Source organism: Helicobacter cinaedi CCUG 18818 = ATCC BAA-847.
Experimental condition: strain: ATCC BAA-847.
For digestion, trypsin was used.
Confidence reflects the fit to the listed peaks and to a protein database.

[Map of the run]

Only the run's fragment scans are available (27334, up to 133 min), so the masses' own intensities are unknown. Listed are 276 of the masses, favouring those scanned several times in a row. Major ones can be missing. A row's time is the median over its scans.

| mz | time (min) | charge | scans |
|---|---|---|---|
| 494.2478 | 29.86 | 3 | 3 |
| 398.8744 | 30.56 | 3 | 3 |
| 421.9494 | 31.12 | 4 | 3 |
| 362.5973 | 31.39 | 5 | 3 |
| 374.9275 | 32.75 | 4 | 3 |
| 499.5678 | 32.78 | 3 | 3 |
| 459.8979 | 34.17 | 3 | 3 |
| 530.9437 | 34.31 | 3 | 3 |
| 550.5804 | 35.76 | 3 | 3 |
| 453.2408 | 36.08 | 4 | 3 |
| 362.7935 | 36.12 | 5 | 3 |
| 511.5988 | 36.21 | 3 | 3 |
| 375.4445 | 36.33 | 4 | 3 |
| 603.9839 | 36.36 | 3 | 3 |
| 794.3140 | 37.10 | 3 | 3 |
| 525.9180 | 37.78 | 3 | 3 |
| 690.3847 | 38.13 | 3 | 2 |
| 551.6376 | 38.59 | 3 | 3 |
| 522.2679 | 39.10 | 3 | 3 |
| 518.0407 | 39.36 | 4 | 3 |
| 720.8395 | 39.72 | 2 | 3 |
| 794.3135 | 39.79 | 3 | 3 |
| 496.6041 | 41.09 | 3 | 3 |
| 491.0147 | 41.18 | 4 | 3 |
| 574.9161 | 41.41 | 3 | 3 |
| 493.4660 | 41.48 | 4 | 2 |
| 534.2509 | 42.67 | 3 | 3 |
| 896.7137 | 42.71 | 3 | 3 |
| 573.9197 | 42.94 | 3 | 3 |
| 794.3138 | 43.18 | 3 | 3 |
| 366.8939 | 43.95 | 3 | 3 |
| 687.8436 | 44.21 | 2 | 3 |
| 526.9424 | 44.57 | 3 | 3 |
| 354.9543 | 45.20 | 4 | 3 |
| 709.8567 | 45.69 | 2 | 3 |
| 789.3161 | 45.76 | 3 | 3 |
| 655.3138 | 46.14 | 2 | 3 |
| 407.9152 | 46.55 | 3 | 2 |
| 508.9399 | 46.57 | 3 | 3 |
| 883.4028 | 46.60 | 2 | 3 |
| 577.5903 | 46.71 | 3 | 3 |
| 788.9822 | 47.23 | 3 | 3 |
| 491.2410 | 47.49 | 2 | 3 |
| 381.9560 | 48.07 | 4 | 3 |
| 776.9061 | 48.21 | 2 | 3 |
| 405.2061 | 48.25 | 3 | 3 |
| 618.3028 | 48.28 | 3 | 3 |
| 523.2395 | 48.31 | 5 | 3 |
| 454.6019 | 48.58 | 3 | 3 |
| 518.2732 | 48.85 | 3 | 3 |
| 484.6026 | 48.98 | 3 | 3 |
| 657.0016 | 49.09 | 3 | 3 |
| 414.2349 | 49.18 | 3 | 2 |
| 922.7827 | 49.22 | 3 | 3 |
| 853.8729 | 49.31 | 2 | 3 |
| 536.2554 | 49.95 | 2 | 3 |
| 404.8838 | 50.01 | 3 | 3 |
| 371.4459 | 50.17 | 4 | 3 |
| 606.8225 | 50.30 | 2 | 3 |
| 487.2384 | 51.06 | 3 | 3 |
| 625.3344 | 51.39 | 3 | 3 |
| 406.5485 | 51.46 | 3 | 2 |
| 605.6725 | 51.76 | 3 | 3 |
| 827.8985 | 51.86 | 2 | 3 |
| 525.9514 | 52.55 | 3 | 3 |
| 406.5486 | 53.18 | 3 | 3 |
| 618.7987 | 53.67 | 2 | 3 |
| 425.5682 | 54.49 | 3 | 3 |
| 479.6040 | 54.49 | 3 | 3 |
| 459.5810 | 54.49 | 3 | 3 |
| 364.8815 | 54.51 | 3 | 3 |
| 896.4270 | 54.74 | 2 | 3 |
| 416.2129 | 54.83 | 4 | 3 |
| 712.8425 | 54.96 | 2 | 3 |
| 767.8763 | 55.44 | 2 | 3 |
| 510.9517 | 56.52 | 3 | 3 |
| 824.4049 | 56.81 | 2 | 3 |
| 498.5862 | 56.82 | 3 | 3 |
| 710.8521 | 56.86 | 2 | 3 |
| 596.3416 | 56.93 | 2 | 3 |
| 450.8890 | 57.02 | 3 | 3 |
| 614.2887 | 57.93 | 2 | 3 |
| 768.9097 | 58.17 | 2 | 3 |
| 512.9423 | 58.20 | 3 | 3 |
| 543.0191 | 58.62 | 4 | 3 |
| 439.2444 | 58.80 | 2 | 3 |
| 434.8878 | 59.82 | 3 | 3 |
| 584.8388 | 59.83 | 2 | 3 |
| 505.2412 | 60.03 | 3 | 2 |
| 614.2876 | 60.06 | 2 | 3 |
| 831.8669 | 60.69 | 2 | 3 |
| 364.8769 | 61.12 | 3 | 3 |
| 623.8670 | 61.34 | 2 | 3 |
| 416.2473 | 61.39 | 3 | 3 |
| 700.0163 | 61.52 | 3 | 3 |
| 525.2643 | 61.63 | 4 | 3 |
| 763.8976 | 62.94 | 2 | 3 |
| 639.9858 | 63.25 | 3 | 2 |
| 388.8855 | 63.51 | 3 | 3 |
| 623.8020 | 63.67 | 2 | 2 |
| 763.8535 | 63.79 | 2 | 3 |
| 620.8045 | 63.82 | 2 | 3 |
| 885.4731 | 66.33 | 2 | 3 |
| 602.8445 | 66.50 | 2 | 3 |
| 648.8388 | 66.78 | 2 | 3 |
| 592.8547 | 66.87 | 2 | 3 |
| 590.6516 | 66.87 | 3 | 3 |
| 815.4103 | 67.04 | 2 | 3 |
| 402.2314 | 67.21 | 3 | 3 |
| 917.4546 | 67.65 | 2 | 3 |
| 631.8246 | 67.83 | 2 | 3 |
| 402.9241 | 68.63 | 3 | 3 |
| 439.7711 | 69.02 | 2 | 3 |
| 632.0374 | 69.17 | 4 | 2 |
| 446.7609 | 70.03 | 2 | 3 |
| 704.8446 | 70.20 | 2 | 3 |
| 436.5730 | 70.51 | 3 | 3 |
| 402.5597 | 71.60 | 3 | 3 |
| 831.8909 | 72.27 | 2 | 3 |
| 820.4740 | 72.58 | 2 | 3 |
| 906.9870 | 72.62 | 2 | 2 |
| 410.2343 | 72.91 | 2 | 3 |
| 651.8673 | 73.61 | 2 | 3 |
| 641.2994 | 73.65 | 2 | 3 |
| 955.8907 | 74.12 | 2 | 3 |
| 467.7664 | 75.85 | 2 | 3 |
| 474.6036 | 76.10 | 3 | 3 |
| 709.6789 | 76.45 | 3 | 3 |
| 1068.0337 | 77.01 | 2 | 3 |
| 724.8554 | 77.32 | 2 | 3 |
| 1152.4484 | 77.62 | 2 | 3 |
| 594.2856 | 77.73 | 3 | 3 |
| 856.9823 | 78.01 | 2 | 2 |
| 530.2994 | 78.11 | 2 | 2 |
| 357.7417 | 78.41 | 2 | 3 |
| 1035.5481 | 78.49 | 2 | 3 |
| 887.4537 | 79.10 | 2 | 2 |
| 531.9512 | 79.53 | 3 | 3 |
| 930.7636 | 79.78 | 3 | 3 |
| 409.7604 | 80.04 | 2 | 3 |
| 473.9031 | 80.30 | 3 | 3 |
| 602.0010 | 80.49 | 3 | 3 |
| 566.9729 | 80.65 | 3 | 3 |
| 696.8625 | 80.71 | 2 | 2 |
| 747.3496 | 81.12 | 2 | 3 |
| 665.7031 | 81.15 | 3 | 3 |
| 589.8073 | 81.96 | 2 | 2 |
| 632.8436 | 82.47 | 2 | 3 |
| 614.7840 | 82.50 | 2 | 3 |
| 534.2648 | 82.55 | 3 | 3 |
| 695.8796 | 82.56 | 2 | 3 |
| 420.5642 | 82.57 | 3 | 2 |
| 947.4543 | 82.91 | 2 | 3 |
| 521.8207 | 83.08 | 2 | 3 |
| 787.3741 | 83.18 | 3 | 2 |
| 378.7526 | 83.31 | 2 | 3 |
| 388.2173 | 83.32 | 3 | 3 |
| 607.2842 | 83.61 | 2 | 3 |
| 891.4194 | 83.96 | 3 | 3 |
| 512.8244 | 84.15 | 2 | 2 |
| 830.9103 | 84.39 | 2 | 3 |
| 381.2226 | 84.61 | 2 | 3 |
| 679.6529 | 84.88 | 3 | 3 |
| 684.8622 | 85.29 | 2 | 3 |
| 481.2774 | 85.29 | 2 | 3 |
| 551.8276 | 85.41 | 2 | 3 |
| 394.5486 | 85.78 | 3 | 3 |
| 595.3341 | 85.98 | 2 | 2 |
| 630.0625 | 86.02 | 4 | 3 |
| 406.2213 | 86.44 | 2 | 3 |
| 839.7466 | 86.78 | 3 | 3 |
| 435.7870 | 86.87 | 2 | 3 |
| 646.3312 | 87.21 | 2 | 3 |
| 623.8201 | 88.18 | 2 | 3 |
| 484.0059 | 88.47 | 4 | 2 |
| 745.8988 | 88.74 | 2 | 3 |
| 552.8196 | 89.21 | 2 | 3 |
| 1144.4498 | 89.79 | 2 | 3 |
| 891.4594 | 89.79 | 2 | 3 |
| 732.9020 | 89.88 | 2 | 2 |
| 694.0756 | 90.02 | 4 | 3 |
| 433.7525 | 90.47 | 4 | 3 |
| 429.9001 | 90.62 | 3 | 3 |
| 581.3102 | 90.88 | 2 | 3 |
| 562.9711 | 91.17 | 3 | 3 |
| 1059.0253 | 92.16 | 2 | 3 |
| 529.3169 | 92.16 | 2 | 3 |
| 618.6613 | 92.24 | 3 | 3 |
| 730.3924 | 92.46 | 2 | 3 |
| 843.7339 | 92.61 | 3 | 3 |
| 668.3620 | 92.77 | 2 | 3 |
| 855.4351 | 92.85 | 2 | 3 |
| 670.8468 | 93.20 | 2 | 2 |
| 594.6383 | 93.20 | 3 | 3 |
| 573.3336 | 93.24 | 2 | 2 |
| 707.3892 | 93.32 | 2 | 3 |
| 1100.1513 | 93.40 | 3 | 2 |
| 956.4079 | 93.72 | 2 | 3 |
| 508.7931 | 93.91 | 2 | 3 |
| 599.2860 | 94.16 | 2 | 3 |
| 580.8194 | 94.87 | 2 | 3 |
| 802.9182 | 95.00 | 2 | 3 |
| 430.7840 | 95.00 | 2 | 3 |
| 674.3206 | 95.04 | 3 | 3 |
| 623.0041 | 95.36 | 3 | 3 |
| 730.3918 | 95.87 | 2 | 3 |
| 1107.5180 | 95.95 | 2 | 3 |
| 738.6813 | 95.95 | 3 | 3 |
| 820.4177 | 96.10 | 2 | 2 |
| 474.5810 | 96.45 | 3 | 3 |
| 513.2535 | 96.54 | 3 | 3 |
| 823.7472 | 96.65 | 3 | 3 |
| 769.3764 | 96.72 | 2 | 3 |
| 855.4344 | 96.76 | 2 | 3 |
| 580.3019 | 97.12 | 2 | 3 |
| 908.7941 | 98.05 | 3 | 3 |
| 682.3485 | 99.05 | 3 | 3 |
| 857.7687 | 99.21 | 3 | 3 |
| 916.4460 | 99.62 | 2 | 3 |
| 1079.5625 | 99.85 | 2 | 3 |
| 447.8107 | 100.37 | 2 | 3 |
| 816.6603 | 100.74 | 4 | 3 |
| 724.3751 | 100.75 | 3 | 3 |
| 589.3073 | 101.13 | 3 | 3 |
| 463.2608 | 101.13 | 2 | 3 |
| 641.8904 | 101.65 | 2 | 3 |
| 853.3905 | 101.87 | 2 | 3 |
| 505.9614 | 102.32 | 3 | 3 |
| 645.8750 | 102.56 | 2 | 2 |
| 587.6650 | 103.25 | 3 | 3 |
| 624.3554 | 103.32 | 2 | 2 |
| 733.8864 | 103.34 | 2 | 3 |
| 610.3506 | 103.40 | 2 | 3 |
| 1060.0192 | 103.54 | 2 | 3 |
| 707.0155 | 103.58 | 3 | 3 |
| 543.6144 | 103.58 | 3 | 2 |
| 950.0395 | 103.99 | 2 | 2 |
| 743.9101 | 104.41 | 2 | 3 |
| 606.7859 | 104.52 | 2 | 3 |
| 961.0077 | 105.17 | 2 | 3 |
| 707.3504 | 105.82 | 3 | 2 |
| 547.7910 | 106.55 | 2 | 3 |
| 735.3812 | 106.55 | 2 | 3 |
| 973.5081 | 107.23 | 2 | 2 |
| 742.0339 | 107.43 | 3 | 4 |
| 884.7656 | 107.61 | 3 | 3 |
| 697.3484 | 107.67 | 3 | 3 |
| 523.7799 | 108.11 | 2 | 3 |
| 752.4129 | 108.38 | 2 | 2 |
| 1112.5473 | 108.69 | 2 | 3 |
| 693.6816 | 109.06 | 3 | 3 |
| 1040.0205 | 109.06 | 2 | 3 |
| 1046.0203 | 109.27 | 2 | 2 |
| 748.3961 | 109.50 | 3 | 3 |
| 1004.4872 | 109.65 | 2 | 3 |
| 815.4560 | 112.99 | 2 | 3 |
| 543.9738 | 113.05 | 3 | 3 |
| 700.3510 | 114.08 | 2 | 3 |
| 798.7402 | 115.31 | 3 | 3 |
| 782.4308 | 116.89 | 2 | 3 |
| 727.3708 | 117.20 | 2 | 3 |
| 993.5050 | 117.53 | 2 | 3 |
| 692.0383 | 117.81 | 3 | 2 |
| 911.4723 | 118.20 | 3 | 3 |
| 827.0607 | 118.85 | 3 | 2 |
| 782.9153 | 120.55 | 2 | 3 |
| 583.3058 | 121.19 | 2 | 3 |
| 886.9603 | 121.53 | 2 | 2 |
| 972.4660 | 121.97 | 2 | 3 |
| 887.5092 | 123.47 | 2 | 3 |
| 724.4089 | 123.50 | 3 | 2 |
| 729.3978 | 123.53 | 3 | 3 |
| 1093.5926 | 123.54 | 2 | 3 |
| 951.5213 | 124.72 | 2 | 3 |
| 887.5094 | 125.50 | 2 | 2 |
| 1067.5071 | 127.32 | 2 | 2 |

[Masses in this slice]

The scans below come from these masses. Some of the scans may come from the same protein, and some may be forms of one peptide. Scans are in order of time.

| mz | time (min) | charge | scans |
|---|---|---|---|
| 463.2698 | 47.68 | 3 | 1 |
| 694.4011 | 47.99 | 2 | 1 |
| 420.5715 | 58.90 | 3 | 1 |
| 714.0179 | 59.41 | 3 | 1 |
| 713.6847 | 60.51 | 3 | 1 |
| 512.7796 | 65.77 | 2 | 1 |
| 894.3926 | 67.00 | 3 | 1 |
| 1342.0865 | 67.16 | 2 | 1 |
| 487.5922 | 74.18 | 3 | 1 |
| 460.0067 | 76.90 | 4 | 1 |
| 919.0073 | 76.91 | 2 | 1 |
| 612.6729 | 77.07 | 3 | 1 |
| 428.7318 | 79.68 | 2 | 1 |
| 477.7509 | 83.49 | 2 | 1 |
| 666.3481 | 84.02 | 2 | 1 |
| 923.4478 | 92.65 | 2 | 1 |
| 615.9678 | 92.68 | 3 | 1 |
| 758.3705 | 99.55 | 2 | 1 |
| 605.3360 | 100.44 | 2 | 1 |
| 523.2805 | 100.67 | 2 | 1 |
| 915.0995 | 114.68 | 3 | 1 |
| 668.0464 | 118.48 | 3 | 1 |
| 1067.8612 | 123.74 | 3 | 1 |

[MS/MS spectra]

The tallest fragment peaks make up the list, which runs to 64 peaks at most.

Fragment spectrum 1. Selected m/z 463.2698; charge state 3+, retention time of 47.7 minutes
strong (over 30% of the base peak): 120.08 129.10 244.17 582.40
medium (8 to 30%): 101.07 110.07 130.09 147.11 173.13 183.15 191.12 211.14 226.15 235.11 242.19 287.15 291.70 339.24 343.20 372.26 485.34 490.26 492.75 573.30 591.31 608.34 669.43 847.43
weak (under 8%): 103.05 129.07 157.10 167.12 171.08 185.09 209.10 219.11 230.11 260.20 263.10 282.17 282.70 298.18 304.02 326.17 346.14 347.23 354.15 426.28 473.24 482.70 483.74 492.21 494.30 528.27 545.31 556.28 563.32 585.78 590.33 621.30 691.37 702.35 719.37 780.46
Best candidate: KVDFTQSPLKPK [99%]
From: Carbamoyl phosphate synthase large chain (carB, A0AAI8QGU9)
Marked peaks: immonium Q = 101.07, immonium F = 120.08, y1-H2O = 129.10, y1-NH3 = 130.09, y1 = 147.11, internal SP-CO = 157.10, internal SP = 185.09, b2-NH3 = 211.14, y2-H2O = 226.15, internal TQ = 230.11, internal DF-CO = 235.11, internal LK = 242.19, y2 = 244.17, internal DF = 263.10, b5-H2O²⁺ = 287.15, y5²⁺ = 291.70, internal SPL = 298.18, b3-NH3 = 326.17, internal PLK = 339.24, b3 = 343.20, y3 = 372.26, b4-NH3 = 473.24, y4 = 485.34, b4 = 490.26, internal DFTQ = 492.21, a5 = 563.32, b5-H2O = 573.30, y5 = 582.40, b5 = 591.31, y6 = 669.43, b6-NH3 = 702.35, b6 = 719.37, y7-NH3 = 780.46

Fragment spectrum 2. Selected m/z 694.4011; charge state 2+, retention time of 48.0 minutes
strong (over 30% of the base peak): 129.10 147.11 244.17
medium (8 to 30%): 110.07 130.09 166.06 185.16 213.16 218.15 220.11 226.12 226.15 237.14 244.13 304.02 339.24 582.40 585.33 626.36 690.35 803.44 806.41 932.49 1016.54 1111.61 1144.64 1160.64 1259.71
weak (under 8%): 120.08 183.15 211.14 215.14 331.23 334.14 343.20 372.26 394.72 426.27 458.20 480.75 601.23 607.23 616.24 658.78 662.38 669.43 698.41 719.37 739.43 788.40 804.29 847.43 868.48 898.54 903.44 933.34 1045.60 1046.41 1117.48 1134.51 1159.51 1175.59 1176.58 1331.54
Same neutral mass as scan 1, at another charge and at about the same time. Shared peaks include scan 1's b3, b6, y1, y2, y3, y5 and y6.
Best candidate: KVDFTQSPLKPK [99%]
From: Carbamoyl phosphate synthase large chain (carB, A0AAI8QGU9)
Marked peaks: immonium F = 120.08, y1-H2O = 129.10, y1-NH3 = 130.09, y1 = 147.11, b2-NH3 = 211.14, y2-H2O = 226.15, y2 = 244.17, internal PLK = 339.24, b3 = 343.20, y3 = 372.26, internal SPLK = 426.27, y5 = 582.40, y6 = 669.43, b6 = 719.37, b7-H2O = 788.40, b7 = 806.41, y8 = 898.54, b9 = 1016.54, y9 = 1045.60, b10 = 1144.64, y10 = 1160.64, y11 = 1259.71

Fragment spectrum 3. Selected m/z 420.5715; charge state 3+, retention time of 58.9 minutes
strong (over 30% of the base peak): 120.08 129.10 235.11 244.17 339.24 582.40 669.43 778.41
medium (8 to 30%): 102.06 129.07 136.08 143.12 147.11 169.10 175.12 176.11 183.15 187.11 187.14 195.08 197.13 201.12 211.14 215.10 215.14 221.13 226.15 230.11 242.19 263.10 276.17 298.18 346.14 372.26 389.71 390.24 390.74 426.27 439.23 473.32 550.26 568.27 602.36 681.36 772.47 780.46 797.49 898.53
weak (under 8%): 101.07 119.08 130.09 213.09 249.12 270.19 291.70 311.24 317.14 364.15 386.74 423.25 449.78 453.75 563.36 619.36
Relative to scan 1, this peptide measures about 128.09 Da lighter. The peaks in common include that scan's y1, y2, y3, y5, y5²⁺ and y6. Moved by the same mass: that scan's b3 to 215.10 (b2 here).
Best candidate: VDFTQSPLKPK [99%]
From: Carbamoyl phosphate synthase large chain (carB, A0AAI8QGU9)
Marked peaks: immonium Q = 101.07, immonium F = 120.08, y1-H2O = 129.10, y1-NH3 = 130.09, y1 = 147.11, a2 = 187.11, b2 = 215.10, y2-H2O = 226.15, y2 = 244.17, y5²⁺ = 291.70, internal SPL = 298.18, internal TQS = 317.14, internal PLK = 339.24, internal DFT-H2O = 346.14, internal DFT = 364.15, y3 = 372.26, y7-H2O²⁺ = 390.24, y7-NH3²⁺ = 390.74, internal SPLK = 426.27, y8²⁺ = 449.78, y5 = 582.40, y6 = 669.43, y7-NH3 = 780.46, y7 = 797.49, y8 = 898.53
Likely interfering peptide: EIIKPIEYTR, 3+, precursor 421.24. Ions: y1 = 175.12, y2 = 276.17, y3 = 439.23, y4 = 568.27, y5 = 681.36, y6 = 778.41

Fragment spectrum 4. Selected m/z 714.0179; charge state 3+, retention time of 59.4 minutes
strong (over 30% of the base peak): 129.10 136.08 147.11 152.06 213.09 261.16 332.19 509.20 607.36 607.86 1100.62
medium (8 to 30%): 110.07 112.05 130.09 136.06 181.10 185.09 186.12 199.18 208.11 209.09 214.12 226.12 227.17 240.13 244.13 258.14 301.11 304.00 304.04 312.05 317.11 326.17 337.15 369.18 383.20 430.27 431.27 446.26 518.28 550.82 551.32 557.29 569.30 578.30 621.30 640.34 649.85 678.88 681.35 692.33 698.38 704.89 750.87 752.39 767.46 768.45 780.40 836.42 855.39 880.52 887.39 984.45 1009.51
Best candidate: QPQN(deam)GIAYEKEQAYSVANK selected as M+1 [85%]; else QPQ(deam)NGIAYEKEQAYSVANK selected as M+1 [5%]
From: Carbamoyl phosphate synthase large chain (carB, A0AAI8QGU9)
Marked peaks (first sequence): y1-H2O = 129.10, y1-NH3 = 130.09, immonium Y = 136.08, y1 = 147.11, b2-H2O = 208.11, b2-NH3 = 209.09, b2 = 226.12, internal SVA-H2O = 240.13, y2-NH3 = 244.13, internal SVA = 258.14, y2 = 261.16, internal QN(deam)G = 301.11, y3 = 332.19, b3-NH3 = 337.15, y4 = 431.27, b5-NH3 = 509.20, y10²⁺ = 569.30, b6-H2O = 621.30, y6 = 681.35, b7-H2O = 692.33, y13²⁺ = 750.87, y7 = 752.39, b8-H2O = 855.39, b9-H2O = 984.45, y9 = 1009.51

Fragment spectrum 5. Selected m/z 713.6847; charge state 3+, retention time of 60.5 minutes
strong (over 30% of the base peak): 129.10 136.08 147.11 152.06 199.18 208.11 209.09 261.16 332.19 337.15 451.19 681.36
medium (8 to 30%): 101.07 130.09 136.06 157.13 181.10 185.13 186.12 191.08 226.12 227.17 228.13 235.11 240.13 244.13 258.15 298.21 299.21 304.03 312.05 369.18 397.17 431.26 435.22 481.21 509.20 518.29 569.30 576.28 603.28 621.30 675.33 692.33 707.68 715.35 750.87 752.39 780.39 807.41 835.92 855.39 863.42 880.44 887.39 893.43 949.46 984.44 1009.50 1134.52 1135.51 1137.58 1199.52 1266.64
Best candidate: QPQN(deam)GIAYEKEQAYSVANK [90%]
From: Carbamoyl phosphate synthase large chain (carB, A0AAI8QGU9)
Marked peaks: a1 = 101.07, y1-H2O = 129.10, y1-NH3 = 130.09, immonium Y = 136.08, y1 = 147.11, internal IA-CO = 157.13, internal IA = 185.13, b2-H2O = 208.11, b2-NH3 = 209.09, b2 = 226.12, internal AY = 235.11, internal EK-H2O = 240.13, y2-NH3 = 244.13, internal EK = 258.15, y2 = 261.16, y3 = 332.19, b3-NH3 = 337.15, y4 = 431.26, b4-H2O = 451.19, b5-NH3 = 509.20, y5 = 518.29, y10²⁺ = 569.30, b6-H2O = 621.30, y6 = 681.36, b7-H2O = 692.33, p-H2O³⁺ = 707.68, y12²⁺ = 715.35, y13²⁺ = 750.87, y7 = 752.39, y14²⁺ = 807.41, y15²⁺ = 835.92, b8-H2O = 855.39, y8-NH3 = 863.42, y8 = 880.44, y16²⁺ = 893.43, b9-H2O = 984.44, y9 = 1009.50, y10 = 1137.58, y11 = 1266.64

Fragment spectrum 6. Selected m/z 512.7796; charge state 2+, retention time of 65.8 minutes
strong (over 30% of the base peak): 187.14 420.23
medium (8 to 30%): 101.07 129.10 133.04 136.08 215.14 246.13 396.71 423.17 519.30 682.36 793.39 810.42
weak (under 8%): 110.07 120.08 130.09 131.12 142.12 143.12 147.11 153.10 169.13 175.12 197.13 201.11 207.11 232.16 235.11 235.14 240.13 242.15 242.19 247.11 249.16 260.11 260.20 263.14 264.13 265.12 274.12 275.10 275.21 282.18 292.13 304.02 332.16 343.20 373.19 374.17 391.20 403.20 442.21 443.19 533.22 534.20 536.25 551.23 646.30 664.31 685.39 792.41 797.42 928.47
Best candidate: TLQYVC(cam)LK [99%]
From: Carbamoyl phosphate synthase large chain (carB, A0AAI8QGU9)
Marked peaks: immonium Q = 101.07, y1-H2O = 129.10, y1-NH3 = 130.09, immonium C(cam) = 133.04, immonium Y = 136.08, y1 = 147.11, a2 = 187.14, b2-H2O = 197.13, b2 = 215.14, internal YV-CO = 235.14, internal LQ = 242.15, y2-H2O = 242.19, internal C(cam)L-CO = 246.13, internal VC(cam) = 260.11, y2 = 260.20, internal YV = 263.14, internal QY-CO = 264.13, internal C(cam)L = 274.12, internal QY = 292.13, b3 = 343.20, internal VC(cam)L = 373.19, internal QYV = 391.20, y3-NH3 = 403.20, y3 = 420.23, internal YVC(cam) = 423.17, y4 = 519.30, internal YVC(cam)L = 536.25, y5 = 682.36, y6-NH3 = 793.39, y6 = 810.42

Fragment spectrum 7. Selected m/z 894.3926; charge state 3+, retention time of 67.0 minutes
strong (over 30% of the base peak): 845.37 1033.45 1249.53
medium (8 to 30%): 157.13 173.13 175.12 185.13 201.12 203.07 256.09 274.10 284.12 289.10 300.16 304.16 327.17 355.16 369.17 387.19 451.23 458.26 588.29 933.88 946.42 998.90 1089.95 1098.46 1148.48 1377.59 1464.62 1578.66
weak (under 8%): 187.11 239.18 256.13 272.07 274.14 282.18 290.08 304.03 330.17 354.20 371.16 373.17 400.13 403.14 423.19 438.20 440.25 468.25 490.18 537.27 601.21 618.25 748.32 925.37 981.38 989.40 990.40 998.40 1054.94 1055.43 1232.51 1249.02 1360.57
Best candidate: IADSVSLEC(cam)QNSQTDSTPC(cam)HFER [99%]
From: Carbamoyl phosphate synthase large chain (carB, A0AAI8QGU9)
Marked peaks: a2 = 157.13, internal SL-CO = 173.13, y1 = 175.12, b2 = 185.13, internal SV = 187.11, internal SL = 201.12, internal DS = 203.07, internal ADS-H2O = 256.09, internal SVS-H2O = 256.13, internal EC(cam)-H2O = 272.07, internal ADS = 274.10, internal SVS = 274.14, internal C(cam)Q = 289.10, internal EC(cam) = 290.08, b3 = 300.16, y2 = 304.16, internal SLE = 330.17, b4-H2O = 369.17, internal ADSV = 373.17, b4 = 387.19, internal C(cam)QN = 403.14, y6²⁺ = 423.19, y3 = 451.23, b5-H2O = 468.25, y4 = 588.29, y5 = 748.32, y6 = 845.37, y15-NH3²⁺ = 925.37, y15²⁺ = 933.88, y7 = 946.42, y16-H2O²⁺ = 989.40, y16²⁺ = 998.40, y16²⁺ iso1 = 998.90, y8 = 1033.45, y17²⁺ = 1054.94, y18-NH3²⁺ = 1089.95, y18²⁺ = 1098.46, y9 = 1148.48, y10-NH3 = 1232.51, y21²⁺ = 1249.02, y10 = 1249.53, y11-NH3 = 1360.57, y11 = 1377.59, y12 = 1464.62, y13 = 1578.66

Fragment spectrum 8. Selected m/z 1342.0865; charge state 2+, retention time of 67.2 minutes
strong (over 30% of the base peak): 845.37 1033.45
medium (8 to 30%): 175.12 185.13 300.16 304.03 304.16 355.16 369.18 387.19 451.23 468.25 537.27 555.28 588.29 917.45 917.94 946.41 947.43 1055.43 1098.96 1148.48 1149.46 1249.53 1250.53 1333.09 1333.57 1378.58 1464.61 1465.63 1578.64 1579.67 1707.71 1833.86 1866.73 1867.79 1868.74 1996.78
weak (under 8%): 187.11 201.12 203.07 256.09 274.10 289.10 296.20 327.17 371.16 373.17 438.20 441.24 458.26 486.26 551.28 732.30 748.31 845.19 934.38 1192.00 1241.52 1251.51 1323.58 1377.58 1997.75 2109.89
Best candidate: IADSVSLEC(cam)QN(deam)SQTDSTPC(cam)HFER selected as M+1 [60%]; else IADSVSLEC(cam)Q(deam)NSQTDSTPC(cam)HFER selected as M+1 [20%]; else IADSVSLEC(cam)QNSQ(deam)TDSTPC(cam)HFER selected as M+1 [5%]
From: Carbamoyl phosphate synthase large chain (carB, A0AAI8QGU9)
Marked peaks (first sequence): y1 = 175.12, b2 = 185.13, internal SV = 187.11, internal SL = 201.12, internal DS = 203.07, internal ADS-H2O = 256.09, internal ADS = 274.10, internal C(cam)Q = 289.10, b3 = 300.16, y2 = 304.16, b4-H2O = 369.18, internal ADSV = 373.17, b4 = 387.19, y3 = 451.23, a5 = 458.26, b5-H2O = 468.25, b5 = 486.26, b6-H2O = 555.28, y4 = 588.29, y5 = 748.31, y6 = 845.37, y15²⁺ = 934.38, y7 = 946.41, y8 = 1033.45, y17²⁺ = 1055.43, y18²⁺ = 1098.96, y9 = 1148.48, y20²⁺ = 1192.00, y10 = 1249.53, y10 iso1 = 1250.53, y11 = 1377.58, y11 iso1 = 1378.58, y12 = 1464.61, y13 = 1579.67, y14 = 1707.71, y16 = 1996.78, y17 = 2109.89

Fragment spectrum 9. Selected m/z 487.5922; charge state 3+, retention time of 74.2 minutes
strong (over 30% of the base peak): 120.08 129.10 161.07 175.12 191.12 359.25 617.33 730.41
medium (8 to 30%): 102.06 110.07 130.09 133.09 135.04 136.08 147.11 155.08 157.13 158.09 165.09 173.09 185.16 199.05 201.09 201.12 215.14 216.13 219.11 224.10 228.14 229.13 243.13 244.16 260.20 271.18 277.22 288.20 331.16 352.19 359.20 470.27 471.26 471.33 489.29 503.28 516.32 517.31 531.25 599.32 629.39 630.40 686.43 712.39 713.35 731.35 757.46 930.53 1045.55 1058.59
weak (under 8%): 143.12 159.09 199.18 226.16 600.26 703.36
Best candidate: AESKDSILEEALR [99%]
From: Carbamoyl phosphate synthase large chain (carB, A0AAI8QGU9)
Marked peaks: immonium E = 102.06, y1-NH3 = 158.09, a2 = 173.09, y1 = 175.12, b2 = 201.09, y2-NH3 = 271.18, y2 = 288.20, internal SKD = 331.16, y4-H2O = 470.27, y4-NH3 = 471.26, y5-H2O = 599.32, b6-H2O = 600.26, y5 = 617.33, a7 = 703.36, b7-H2O = 713.35, y6 = 730.41, b7 = 731.35, y8 = 930.53, y9 = 1045.55

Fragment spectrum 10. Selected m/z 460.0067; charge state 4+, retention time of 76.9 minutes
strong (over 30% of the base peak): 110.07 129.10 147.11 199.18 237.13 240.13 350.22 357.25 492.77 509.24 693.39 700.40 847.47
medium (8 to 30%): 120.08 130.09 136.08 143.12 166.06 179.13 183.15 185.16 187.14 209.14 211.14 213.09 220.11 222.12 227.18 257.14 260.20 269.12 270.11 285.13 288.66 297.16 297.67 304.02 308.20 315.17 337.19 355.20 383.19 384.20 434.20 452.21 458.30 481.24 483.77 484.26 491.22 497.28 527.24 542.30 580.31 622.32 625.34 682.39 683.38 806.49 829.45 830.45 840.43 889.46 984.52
Best candidate: EKPDGIIVHFGGQTPLK selected as M+1 [99%]
From: Carbamoyl phosphate synthase large chain (carB, A0AAI8QGU9)
Marked peaks: immonium H = 110.07, immonium F = 120.08, y1-H2O = 129.10, y1-NH3 = 130.09, y1 = 147.11, y3²⁺ = 179.13, internal PL-CO = 183.15, internal II-CO = 199.18, internal VH-CO = 209.14, internal PL = 211.14, internal PD = 213.09, internal II = 227.18, internal VH = 237.13, b2-H2O = 240.13, internal HF-CO = 257.14, y2 = 260.20, internal PDG = 270.11, internal HF = 285.13, b3-H2O = 337.19, internal IVH = 350.22, b3 = 355.20, y3 = 357.25, internal PDGI = 383.19, internal VHF = 384.20, b4-H2O = 452.21, y4 = 458.30, y9-H2O²⁺ = 483.77, y9-NH3²⁺ = 484.26, y9²⁺ = 492.77, b5-H2O = 509.24, b5 = 527.24, y10²⁺ = 542.30, b6-H2O = 622.32, y7-H2O = 682.39, y7-NH3 = 683.38, y7 = 700.40, y8-H2O = 829.45, y8-H2O iso1 = 830.45, y8 = 847.47, y9 = 984.52

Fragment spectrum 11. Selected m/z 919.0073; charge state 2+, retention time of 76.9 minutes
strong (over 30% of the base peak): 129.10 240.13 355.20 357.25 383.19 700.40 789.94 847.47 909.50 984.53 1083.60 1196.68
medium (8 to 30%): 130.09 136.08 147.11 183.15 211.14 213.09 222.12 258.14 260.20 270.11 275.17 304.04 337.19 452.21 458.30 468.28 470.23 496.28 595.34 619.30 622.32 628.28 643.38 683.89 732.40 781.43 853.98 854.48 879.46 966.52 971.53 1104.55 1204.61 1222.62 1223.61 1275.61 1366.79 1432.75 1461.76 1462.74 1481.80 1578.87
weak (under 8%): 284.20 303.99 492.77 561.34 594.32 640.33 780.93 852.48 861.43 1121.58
Best candidate: EKPDGIIVHFGGQTPLK selected as M+1 [99%]
From: Carbamoyl phosphate synthase large chain (carB, A0AAI8QGU9)
Marked peaks: y1-H2O = 129.10, y1-NH3 = 130.09, y1 = 147.11, internal PL-CO = 183.15, internal PL = 211.14, internal PD = 213.09, b2-H2O = 240.13, b2 = 258.14, y2 = 260.20, internal PDG = 270.11, internal GII = 284.20, b3-H2O = 337.19, b3 = 355.20, y3 = 357.25, internal PDGI = 383.19, b4-H2O = 452.21, y4 = 458.30, b4 = 470.23, y9²⁺ = 492.77, internal PDGII = 496.28, internal PDGIIV = 595.34, b6-H2O = 622.32, b6 = 640.33, y6 = 643.38, y13²⁺ = 683.89, y7 = 700.40, y14-H2O²⁺ = 732.40, y15-H2O²⁺ = 780.93, y15-H2O²⁺ iso1 = 781.43, y15²⁺ = 789.94, y8 = 847.47, b8 = 852.48, y16²⁺ = 853.98, y16²⁺ iso1 = 854.48, p-H2O²⁺ = 909.50, y9-H2O = 966.52, b9-H2O = 971.53, y9 = 984.53, y10 = 1083.60, y11 = 1196.68, y13 = 1366.79, b14-NH3 = 1462.74, y14 = 1481.80, y15 = 1578.87

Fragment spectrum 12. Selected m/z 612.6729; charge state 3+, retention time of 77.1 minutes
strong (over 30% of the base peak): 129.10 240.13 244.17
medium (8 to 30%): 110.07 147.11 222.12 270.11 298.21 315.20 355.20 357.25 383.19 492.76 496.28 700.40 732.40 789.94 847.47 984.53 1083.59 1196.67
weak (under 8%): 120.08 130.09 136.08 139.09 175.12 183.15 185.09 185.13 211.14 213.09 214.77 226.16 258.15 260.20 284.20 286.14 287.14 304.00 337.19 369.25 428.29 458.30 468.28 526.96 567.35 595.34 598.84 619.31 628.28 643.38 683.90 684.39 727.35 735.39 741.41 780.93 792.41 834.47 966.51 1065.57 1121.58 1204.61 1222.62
Best candidate: EKPDGIIVHFGGQTPLK [99%]
From: Carbamoyl phosphate synthase large chain (carB, A0AAI8QGU9)
Marked peaks: immonium H = 110.07, immonium F = 120.08, y1-H2O = 129.10, y1-NH3 = 130.09, y1 = 147.11, internal PL-CO = 183.15, internal PD-CO = 185.09, internal PL = 211.14, internal PD = 213.09, internal KP = 226.16, b2-H2O = 240.13, b2 = 258.15, y2 = 260.20, internal PDG = 270.11, internal GII = 284.20, internal DGI = 286.14, b3-H2O = 337.19, b3 = 355.20, y3 = 357.25, internal PDGI = 383.19, y4 = 458.30, y9²⁺ = 492.76, internal PDGII = 496.28, y15³⁺ = 526.96, internal PDGIIV = 595.34, y11²⁺ = 598.84, y6 = 643.38, y13²⁺ = 683.90, y7 = 700.40, y14²⁺ = 741.41, y15-H2O²⁺ = 780.93, y15²⁺ = 789.94, b8-H2O = 834.47, y8 = 847.47, y9-H2O = 966.51, y9 = 984.53, y10 = 1083.59, y11 = 1196.67

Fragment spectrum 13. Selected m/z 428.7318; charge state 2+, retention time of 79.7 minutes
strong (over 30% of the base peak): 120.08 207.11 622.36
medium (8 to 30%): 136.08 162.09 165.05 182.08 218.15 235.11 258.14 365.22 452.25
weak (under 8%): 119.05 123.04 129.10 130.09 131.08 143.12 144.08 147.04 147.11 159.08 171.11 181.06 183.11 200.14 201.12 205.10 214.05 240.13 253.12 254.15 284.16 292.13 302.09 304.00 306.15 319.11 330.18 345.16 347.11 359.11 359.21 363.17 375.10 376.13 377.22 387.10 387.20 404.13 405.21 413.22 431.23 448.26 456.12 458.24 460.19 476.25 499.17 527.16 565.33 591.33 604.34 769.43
Best candidate: SFGLSFAK [99%]
From: Carbamoyl phosphate synthase large chain (carB, A0AAI8QGU9)
Marked peaks: immonium F = 120.08, y1-H2O = 129.10, y1-NH3 = 130.09, internal GL-CO = 143.12, y1 = 147.11, internal GL = 171.11, y2-H2O = 200.14, y2-NH3 = 201.12, internal FG = 205.10, a2 = 207.11, y2 = 218.15, b2 = 235.11, internal GLS-H2O = 240.13, internal GLS = 258.14, b3 = 292.13, internal SFA = 306.15, y3 = 365.22, a4 = 377.22, b4-H2O = 387.20, b4 = 405.21, y4 = 452.25, y5 = 565.33, y6-H2O = 604.34, y6 = 622.36, y7 = 769.43

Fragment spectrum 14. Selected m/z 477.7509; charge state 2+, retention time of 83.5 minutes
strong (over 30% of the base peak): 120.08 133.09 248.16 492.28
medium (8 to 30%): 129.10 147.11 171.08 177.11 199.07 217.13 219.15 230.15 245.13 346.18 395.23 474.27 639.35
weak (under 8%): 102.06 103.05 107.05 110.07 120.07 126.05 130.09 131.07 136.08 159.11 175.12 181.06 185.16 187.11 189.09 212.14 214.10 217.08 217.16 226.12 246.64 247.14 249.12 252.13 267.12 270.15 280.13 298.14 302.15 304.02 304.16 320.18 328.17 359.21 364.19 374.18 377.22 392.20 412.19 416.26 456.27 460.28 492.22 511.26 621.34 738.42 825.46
Best candidate: ESVFPFTK [99%]
From: Carbamoyl phosphate synthase large chain (carB, A0AAI8QGU9)
Marked peaks: a1 = 102.06, immonium F = 120.08, y1-H2O = 129.10, y1-NH3 = 130.09, y1 = 147.11, internal SV-CO = 159.11, internal SV = 187.11, a2 = 189.09, b2-H2O = 199.07, b2 = 217.08, internal FP-CO = 217.13, internal VF-CO = 219.15, y2-H2O = 230.15, internal FP = 245.13, y4²⁺ = 246.64, internal VF = 247.14, y2 = 248.16, internal FT = 249.12, b3-H2O = 298.14, y5²⁺ = 320.18, internal PFT-H2O = 328.17, internal PFT = 346.18, y3-H2O = 377.22, internal FPF = 392.20, y3 = 395.23, y4-H2O = 474.27, y4 = 492.28, y5-H2O = 621.34, y5 = 639.35, y6 = 738.42, y7 = 825.46

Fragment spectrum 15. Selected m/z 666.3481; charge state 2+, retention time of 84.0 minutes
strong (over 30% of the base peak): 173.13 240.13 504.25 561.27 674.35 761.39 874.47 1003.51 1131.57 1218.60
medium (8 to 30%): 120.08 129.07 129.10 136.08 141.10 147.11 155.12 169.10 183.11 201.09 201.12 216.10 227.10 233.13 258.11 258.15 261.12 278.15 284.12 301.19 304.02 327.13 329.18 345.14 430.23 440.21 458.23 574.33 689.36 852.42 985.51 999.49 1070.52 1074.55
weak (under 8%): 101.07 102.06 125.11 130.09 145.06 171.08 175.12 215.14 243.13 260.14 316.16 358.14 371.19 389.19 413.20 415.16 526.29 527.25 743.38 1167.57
Best candidate: LSGAELSLGPEMK [99%]
From: Carbamoyl phosphate synthase large chain (carB, A0AAI8QGU9)
Marked peaks: internal GA-CO = 101.07, immonium E = 102.06, internal GA = 129.07, y1-H2O = 129.10, y1-NH3 = 130.09, internal SG = 145.06, y1 = 147.11, a2 = 173.13, b2-H2O = 183.11, internal AE = 201.09, b2 = 201.12, internal EL-CO = 215.14, internal SGA = 216.10, internal PE = 227.10, b3-H2O = 240.13, internal EL = 243.13, internal GAE = 258.11, b3 = 258.15, y2-H2O = 260.14, y2-NH3 = 261.12, y2 = 278.15, internal GPE = 284.12, a4 = 301.19, b4 = 329.18, internal SGAE = 345.14, internal PEM = 358.14, internal GAEL = 371.19, y3-H2O = 389.19, internal GPEM = 415.16, a5 = 430.23, b5-H2O = 440.21, b5 = 458.23, y4 = 504.25, y5 = 561.27, y6 = 674.35, y7-H2O = 743.38, y7 = 761.39, y8 = 874.47, y9-H2O = 985.51, y9 = 1003.51, y10 = 1074.55, y11 = 1131.57, b12-H2O = 1167.57, y12 = 1218.60
Likely interfering peptide: YPAFYDNAITR, 2+, precursor 665.83. Ions: y1 = 175.12, y5 = 574.33, y6 = 689.36, y7 = 852.42, y8 = 999.49, y9 = 1070.52

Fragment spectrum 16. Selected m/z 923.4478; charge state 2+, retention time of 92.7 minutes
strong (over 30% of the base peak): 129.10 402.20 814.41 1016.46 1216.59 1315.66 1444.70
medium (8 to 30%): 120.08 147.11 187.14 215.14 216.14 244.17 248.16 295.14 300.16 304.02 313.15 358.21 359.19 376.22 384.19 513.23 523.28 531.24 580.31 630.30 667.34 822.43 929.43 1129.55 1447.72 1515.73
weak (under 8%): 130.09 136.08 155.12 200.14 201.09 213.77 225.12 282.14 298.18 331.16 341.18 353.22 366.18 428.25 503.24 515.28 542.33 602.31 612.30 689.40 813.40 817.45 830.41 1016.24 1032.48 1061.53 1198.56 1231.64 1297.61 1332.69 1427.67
Best candidate: DSKAEVSLSDFSGFQTK [99%]
From: Carbamoyl phosphate synthase large chain (carB, A0AAI8QGU9)
Marked peaks: immonium F = 120.08, y1-H2O = 129.10, y1-NH3 = 130.09, y1 = 147.11, internal KA = 200.14, internal AE = 201.09, internal SK = 216.14, y2 = 248.16, b3-H2O = 313.15, b3 = 331.16, y3-H2O = 358.21, y3-NH3 = 359.19, y3 = 376.22, b4-H2O = 384.19, b4 = 402.20, internal KAEV = 428.25, a5 = 503.24, b5-H2O = 513.23, y4 = 523.28, b5 = 531.24, y5 = 580.31, b6-H2O = 612.30, b6 = 630.30, y6 = 667.34, b8-NH3 = 813.40, y7 = 814.41, y15²⁺ = 822.43, b8 = 830.41, y8 = 929.43, y9 = 1016.46, b10 = 1032.48, y10 = 1129.55, y11-H2O = 1198.56, y11 = 1216.59, y12 = 1315.66, y13-NH3 = 1427.67, y13 = 1444.70, y14 = 1515.73
Likely interfering peptide: EIGVDTGGSNVQFAINPK, 2+, precursor 923.47. Ions: y2 = 244.17, b3 = 300.16, y5 = 542.33, y6 = 689.40, y7 = 817.45, y12 = 1231.64, y13 = 1332.69, y14 = 1447.72

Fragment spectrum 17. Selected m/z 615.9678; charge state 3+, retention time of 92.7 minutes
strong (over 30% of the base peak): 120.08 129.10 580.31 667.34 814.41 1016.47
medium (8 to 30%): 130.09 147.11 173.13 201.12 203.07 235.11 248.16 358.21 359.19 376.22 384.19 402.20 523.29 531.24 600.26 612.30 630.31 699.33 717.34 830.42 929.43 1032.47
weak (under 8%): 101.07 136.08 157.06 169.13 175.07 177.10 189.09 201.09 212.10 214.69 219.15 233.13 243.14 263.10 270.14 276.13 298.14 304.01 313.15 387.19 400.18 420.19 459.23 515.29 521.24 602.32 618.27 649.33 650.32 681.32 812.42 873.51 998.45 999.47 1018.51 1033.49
Same neutral mass as scan 16, at another charge and at about the same time. The peaks in common include scan 16's y2, y3, y4, y5, y6, y7, y8 and y9.
Best candidate: DSKAEVSLSDFSGFQTK [99%]
From: Carbamoyl phosphate synthase large chain (carB, A0AAI8QGU9)
Marked peaks: immonium Q = 101.07, immonium F = 120.08, y1-H2O = 129.10, y1-NH3 = 130.09, y1 = 147.11, internal SL-CO = 173.13, a2 = 175.07, internal AE = 201.09, internal SL = 201.12, b2 = 203.07, internal FS = 235.11, y2 = 248.16, internal DF = 263.10, internal FQ = 276.13, b3-H2O = 313.15, y3-H2O = 358.21, y3-NH3 = 359.19, y3 = 376.22, b4-H2O = 384.19, internal AEVS = 387.19, b4 = 402.20, b9²⁺ = 459.23, y4 = 523.29, b5 = 531.24, y5 = 580.31, a6 = 602.32, b6-H2O = 612.30, b6 = 630.31, y6-H2O = 649.33, y6-NH3 = 650.32, y6 = 667.34, b7-H2O = 699.33, b7 = 717.34, b8-H2O = 812.42, y7 = 814.41, b8 = 830.42, y8 = 929.43, y9-H2O = 998.45, y9 = 1016.47, b10 = 1032.47

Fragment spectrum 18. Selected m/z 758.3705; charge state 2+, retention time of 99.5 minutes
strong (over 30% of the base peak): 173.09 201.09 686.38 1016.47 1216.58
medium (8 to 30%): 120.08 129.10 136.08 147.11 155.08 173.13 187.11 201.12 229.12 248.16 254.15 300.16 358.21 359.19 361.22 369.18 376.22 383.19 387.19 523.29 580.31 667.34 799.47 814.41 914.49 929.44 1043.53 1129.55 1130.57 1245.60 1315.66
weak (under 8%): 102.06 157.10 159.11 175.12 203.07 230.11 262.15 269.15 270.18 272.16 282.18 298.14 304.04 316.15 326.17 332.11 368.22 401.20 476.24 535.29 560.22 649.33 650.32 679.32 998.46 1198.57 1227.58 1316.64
Compared with scan 16, the neutral mass is about 330.15 Da lighter. The peaks in common include that scan's y5, y6, y7, y8, y9, y10, y11 and y12. Shifted by that mass: that scan's b5 to 201.09 (b2 here), b6 to 300.16 (b3 here).
Best candidate: AEVSLSDFSGFQTK [99%]
From: Carbamoyl phosphate synthase large chain (carB, A0AAI8QGU9)
Marked peaks: immonium E = 102.06, immonium F = 120.08, y1-H2O = 129.10, y1 = 147.11, internal VS-CO = 159.11, a2 = 173.09, internal VS = 187.11, b2 = 201.09, internal SD = 203.07, internal EV = 229.12, internal QT = 230.11, y2 = 248.16, a3 = 272.16, internal EVS-H2O = 298.14, b3 = 300.16, internal EVS = 316.15, y3-H2O = 358.21, y3-NH3 = 359.19, b4-H2O = 369.18, y3 = 376.22, b4 = 387.19, y4 = 523.29, y5 = 580.31, y6-H2O = 649.33, y6-NH3 = 650.32, y6 = 667.34, y7 = 814.41, y8 = 929.44, y9-H2O = 998.46, y9 = 1016.47, y10 = 1129.55, y10 iso1 = 1130.57, y11-H2O = 1198.57, y11 = 1216.58, y12 = 1315.66

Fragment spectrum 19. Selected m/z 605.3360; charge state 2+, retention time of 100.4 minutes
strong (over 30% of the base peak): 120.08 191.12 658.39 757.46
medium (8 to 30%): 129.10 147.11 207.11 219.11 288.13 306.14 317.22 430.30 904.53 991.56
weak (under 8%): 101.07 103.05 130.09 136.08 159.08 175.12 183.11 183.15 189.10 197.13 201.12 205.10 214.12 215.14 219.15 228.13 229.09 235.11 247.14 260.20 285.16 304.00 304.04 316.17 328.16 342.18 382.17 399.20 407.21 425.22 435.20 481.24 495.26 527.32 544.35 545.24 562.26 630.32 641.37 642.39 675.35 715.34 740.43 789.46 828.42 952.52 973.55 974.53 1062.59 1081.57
Best candidate: FASFVNNLGLK [99%]
From: Carbamoyl phosphate synthase large chain (carB, A0AAI8QGU9)
Marked peaks: immonium F = 120.08, y1-H2O = 129.10, y1-NH3 = 130.09, y1 = 147.11, internal AS = 159.08, a2 = 191.12, internal SF-CO = 207.11, internal VN = 214.12, b2 = 219.11, internal FV-CO = 219.15, internal NL = 228.13, internal NN = 229.09, internal SF = 235.11, internal FV = 247.14, y2 = 260.20, internal NLG = 285.16, b3-H2O = 288.13, b3 = 306.14, y3 = 317.22, internal VNN = 328.16, internal NNL = 342.18, internal NNLG = 399.20, y4 = 430.30, b4-H2O = 435.20, y5-NH3 = 527.32, y5 = 544.35, y6 = 658.39, y7-NH3 = 740.43, y7 = 757.46, y8 = 904.53, y9-H2O = 973.55, y9-NH3 = 974.53, y9 = 991.56, y10 = 1062.59

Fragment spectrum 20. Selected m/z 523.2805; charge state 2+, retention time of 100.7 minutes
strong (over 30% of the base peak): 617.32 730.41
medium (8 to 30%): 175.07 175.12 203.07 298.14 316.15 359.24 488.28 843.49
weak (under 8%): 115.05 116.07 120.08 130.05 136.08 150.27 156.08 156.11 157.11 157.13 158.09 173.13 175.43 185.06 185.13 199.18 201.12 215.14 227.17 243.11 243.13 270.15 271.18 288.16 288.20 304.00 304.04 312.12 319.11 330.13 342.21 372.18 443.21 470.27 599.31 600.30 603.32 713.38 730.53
Against scan 9, this peptide measures about 415.21 Da lighter. Recurring here: that scan's y1, y2, y5 and y6. Moved by the same mass: that scan's b7 to 316.15 (b3 here).
Best candidate: DSILEEALR [99%]
From: Carbamoyl phosphate synthase large chain (carB, A0AAI8QGU9)
Marked peaks: y1-H2O = 157.11, internal AL-CO = 157.13, y1-NH3 = 158.09, internal SI-CO = 173.13, a2 = 175.07, y1 = 175.12, b2-H2O = 185.06, internal AL = 185.13, internal IL-CO = 199.18, internal SI = 201.12, b2 = 203.07, internal LE-CO = 215.14, internal IL = 227.17, internal LE = 243.13, y2-NH3 = 271.18, a3 = 288.16, y2 = 288.20, b3-H2O = 298.14, internal EEA-H2O = 312.12, b3 = 316.15, internal EEA = 330.13, y3-NH3 = 342.21, y3 = 359.24, internal LEE = 372.18, internal LEEA = 443.21, y4-H2O = 470.27, y4 = 488.28, y5-H2O = 599.31, y5-NH3 = 600.30, y5 = 617.32, y6-NH3 = 713.38, y6 = 730.41, y7 = 843.49

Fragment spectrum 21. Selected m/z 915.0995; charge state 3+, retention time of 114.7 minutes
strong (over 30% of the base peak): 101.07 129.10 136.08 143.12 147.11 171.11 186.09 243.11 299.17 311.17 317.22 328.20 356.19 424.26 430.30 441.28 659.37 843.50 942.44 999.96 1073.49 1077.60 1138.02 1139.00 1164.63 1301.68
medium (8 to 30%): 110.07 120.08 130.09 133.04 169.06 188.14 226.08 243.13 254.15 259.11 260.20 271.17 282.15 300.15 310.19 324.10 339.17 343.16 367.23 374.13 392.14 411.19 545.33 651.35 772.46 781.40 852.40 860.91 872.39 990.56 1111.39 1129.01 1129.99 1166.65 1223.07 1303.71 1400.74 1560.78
Best candidate: IGQGIEFDYC(cam)C(cam)VHSSFALNDLGIK [99%]
From: Carbamoyl phosphate synthase large chain (carB, A0AAI8QGU9)
Marked peaks: immonium Q = 101.07, immonium H = 110.07, immonium F = 120.08, y1-H2O = 129.10, y1-NH3 = 130.09, immonium C(cam) = 133.04, immonium Y = 136.08, a2 = 143.12, y1 = 147.11, b2 = 171.11, internal GQ = 186.09, internal GQG = 243.11, internal IE = 243.13, y2 = 260.20, a3 = 271.17, b3-NH3 = 282.15, b3 = 299.17, y3 = 317.22, internal YC(cam) = 324.10, a4 = 328.20, b4-NH3 = 339.17, internal LND = 343.16, b4 = 356.19, internal EFD-H2O = 374.13, internal EFD = 392.14, y4 = 430.30, y5 = 545.33, y12²⁺ = 651.35, y6 = 659.37, y7 = 772.46, y8 = 843.50, y15-NH3²⁺ = 852.40, y15²⁺ = 860.91, y16²⁺ = 942.44, y9 = 990.56, y17²⁺ = 999.96, y18²⁺ = 1073.49, y10 = 1077.60, y19-H2O²⁺ = 1129.01, y19²⁺ = 1138.02, y11 = 1164.63, y21²⁺ = 1223.07, y12 = 1301.68, y13 = 1400.74, y14 = 1560.78

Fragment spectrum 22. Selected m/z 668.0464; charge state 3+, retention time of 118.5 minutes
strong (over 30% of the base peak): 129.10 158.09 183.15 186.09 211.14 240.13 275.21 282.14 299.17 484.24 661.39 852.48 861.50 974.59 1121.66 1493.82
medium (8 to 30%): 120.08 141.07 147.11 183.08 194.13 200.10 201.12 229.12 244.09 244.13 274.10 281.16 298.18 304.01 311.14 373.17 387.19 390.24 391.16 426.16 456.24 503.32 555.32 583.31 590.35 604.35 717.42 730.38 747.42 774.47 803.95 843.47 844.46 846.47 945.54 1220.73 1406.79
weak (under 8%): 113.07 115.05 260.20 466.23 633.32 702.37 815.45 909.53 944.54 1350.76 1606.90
Best candidate: NALPLSGEVFLSLASLDKK [99%]
From: Carbamoyl phosphate synthase large chain (carB, A0AAI8QGU9)
Marked peaks: immonium F = 120.08, y1-H2O = 129.10, y1 = 147.11, a2 = 158.09, internal LP-CO = 183.15, b2 = 186.09, internal LS = 201.12, internal LP = 211.14, internal EV = 229.12, internal DK = 244.13, internal SGE = 274.10, y2 = 275.21, b3-H2O = 281.16, b3-NH3 = 282.14, internal PLS = 298.18, b3 = 299.17, internal SGEV = 373.17, internal LSGE = 387.19, y3 = 390.24, internal PLSGE = 484.24, y4 = 503.32, internal PLSGEV = 583.31, y5 = 590.35, y6 = 661.39, y14²⁺ = 747.42, y7 = 774.47, y15²⁺ = 803.95, y16-H2O²⁺ = 843.47, y16²⁺ = 852.48, y8 = 861.50, y18²⁺ = 944.54, y9 = 974.59, y10 = 1121.66, y11 = 1220.73, y13 = 1406.79, y14 = 1493.82, y15 = 1606.90

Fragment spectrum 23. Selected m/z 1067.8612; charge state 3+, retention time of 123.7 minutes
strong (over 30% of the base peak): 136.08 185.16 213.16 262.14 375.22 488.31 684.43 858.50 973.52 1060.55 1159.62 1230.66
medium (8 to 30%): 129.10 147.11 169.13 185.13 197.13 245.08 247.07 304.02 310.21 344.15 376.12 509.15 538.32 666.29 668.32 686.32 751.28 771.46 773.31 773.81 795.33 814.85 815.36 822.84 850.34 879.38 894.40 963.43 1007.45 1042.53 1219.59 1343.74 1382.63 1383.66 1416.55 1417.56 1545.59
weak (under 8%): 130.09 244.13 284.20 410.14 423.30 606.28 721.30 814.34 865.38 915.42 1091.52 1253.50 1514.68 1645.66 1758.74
Best candidate: IVYDDDELKQYMDEVIAVSDSSPVLIDK selected as M+2 [99%]
From: Carbamoyl phosphate synthase large chain (carB, A0AAI8QGU9)
Marked peaks: y1-H2O = 129.10, y1-NH3 = 130.09, immonium Y = 136.08, y1 = 147.11, internal PV-CO = 169.13, internal IA = 185.13, a2 = 185.16, internal PV = 197.13, b2 = 213.16, y2-H2O = 244.13, internal DE = 245.08, internal MD = 247.07, y2 = 262.14, internal VIA = 284.20, internal PVL = 310.21, internal DEV = 344.15, y3 = 375.22, internal MDE = 376.12, internal YMD = 410.14, internal PVLI = 423.30, y4 = 488.31, internal YDDD = 509.15, internal PVLID = 538.32, b5 = 606.28, y6 = 684.43, b6 = 721.30, y7 = 771.46, b13²⁺ = 814.85, b13²⁺ iso1 = 815.36, b7 = 850.34, y8 = 858.50, b14²⁺ = 879.38, b8 = 963.43, y9 = 973.52, y10-H2O = 1042.53, y10 = 1060.55, b9 = 1091.52, y11 = 1159.62, b10 = 1219.59, y12 = 1230.66, y13 = 1343.74, b11 = 1382.63

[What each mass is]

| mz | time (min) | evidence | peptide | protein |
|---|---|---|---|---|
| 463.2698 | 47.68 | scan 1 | KVDFTQSPLKPK | carB |
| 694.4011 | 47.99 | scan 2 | KVDFTQSPLKPK | carB |
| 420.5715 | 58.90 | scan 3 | VDFTQSPLKPK | carB |
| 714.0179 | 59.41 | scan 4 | QPQN(deam)GIAYEKEQAYSVANK selected as M+1 | carB |
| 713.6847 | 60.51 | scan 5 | QPQN(deam)GIAYEKEQAYSVANK | carB |
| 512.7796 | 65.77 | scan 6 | TLQYVC(cam)LK | carB |
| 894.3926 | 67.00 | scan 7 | IADSVSLEC(cam)QNSQTDSTPC(cam)HFER | carB |
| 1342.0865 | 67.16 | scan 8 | IADSVSLEC(cam)QN(deam)SQTDSTPC(cam)HFER selected as M+1 (uncertain) | carB |
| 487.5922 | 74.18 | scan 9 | AESKDSILEEALR | carB |
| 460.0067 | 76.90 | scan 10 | EKPDGIIVHFGGQTPLK selected as M+1 | carB |
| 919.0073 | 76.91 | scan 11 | EKPDGIIVHFGGQTPLK selected as M+1 | carB |
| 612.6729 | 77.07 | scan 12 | EKPDGIIVHFGGQTPLK | carB |
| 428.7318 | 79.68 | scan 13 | SFGLSFAK | carB |
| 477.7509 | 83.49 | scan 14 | ESVFPFTK | carB |
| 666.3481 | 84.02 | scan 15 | LSGAELSLGPEMK | carB |
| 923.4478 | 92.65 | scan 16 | DSKAEVSLSDFSGFQTK | carB |
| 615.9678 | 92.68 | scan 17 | DSKAEVSLSDFSGFQTK | carB |
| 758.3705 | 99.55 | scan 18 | AEVSLSDFSGFQTK | carB |
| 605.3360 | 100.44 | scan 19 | FASFVNNLGLK | carB |
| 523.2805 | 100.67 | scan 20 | DSILEEALR | carB |
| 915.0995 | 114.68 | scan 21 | IGQGIEFDYC(cam)C(cam)VHSSFALNDLGIK | carB |
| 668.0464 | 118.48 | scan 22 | NALPLSGEVFLSLASLDKK | carB |
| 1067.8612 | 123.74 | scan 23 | IVYDDDELKQYMDEVIAVSDSSPVLIDK selected as M+2 | carB |

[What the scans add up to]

- Scans 1, 2, 3, 4, 5, 6, 7, 8, 9, 10, 11, 12, 13, 14, 15, 16, 17, 18, 19, 20, 21, 22 and 23: 17 peptides of Carbamoyl phosphate synthase large chain (carB, A0AAI8QGU9). These scans cover residues 608-630, 651-667, 706-729, 767-783, 812-841, 861-888, 1011-1023, 1030-1070, 1081-1088 and 1095-1113 of its 1232 residues.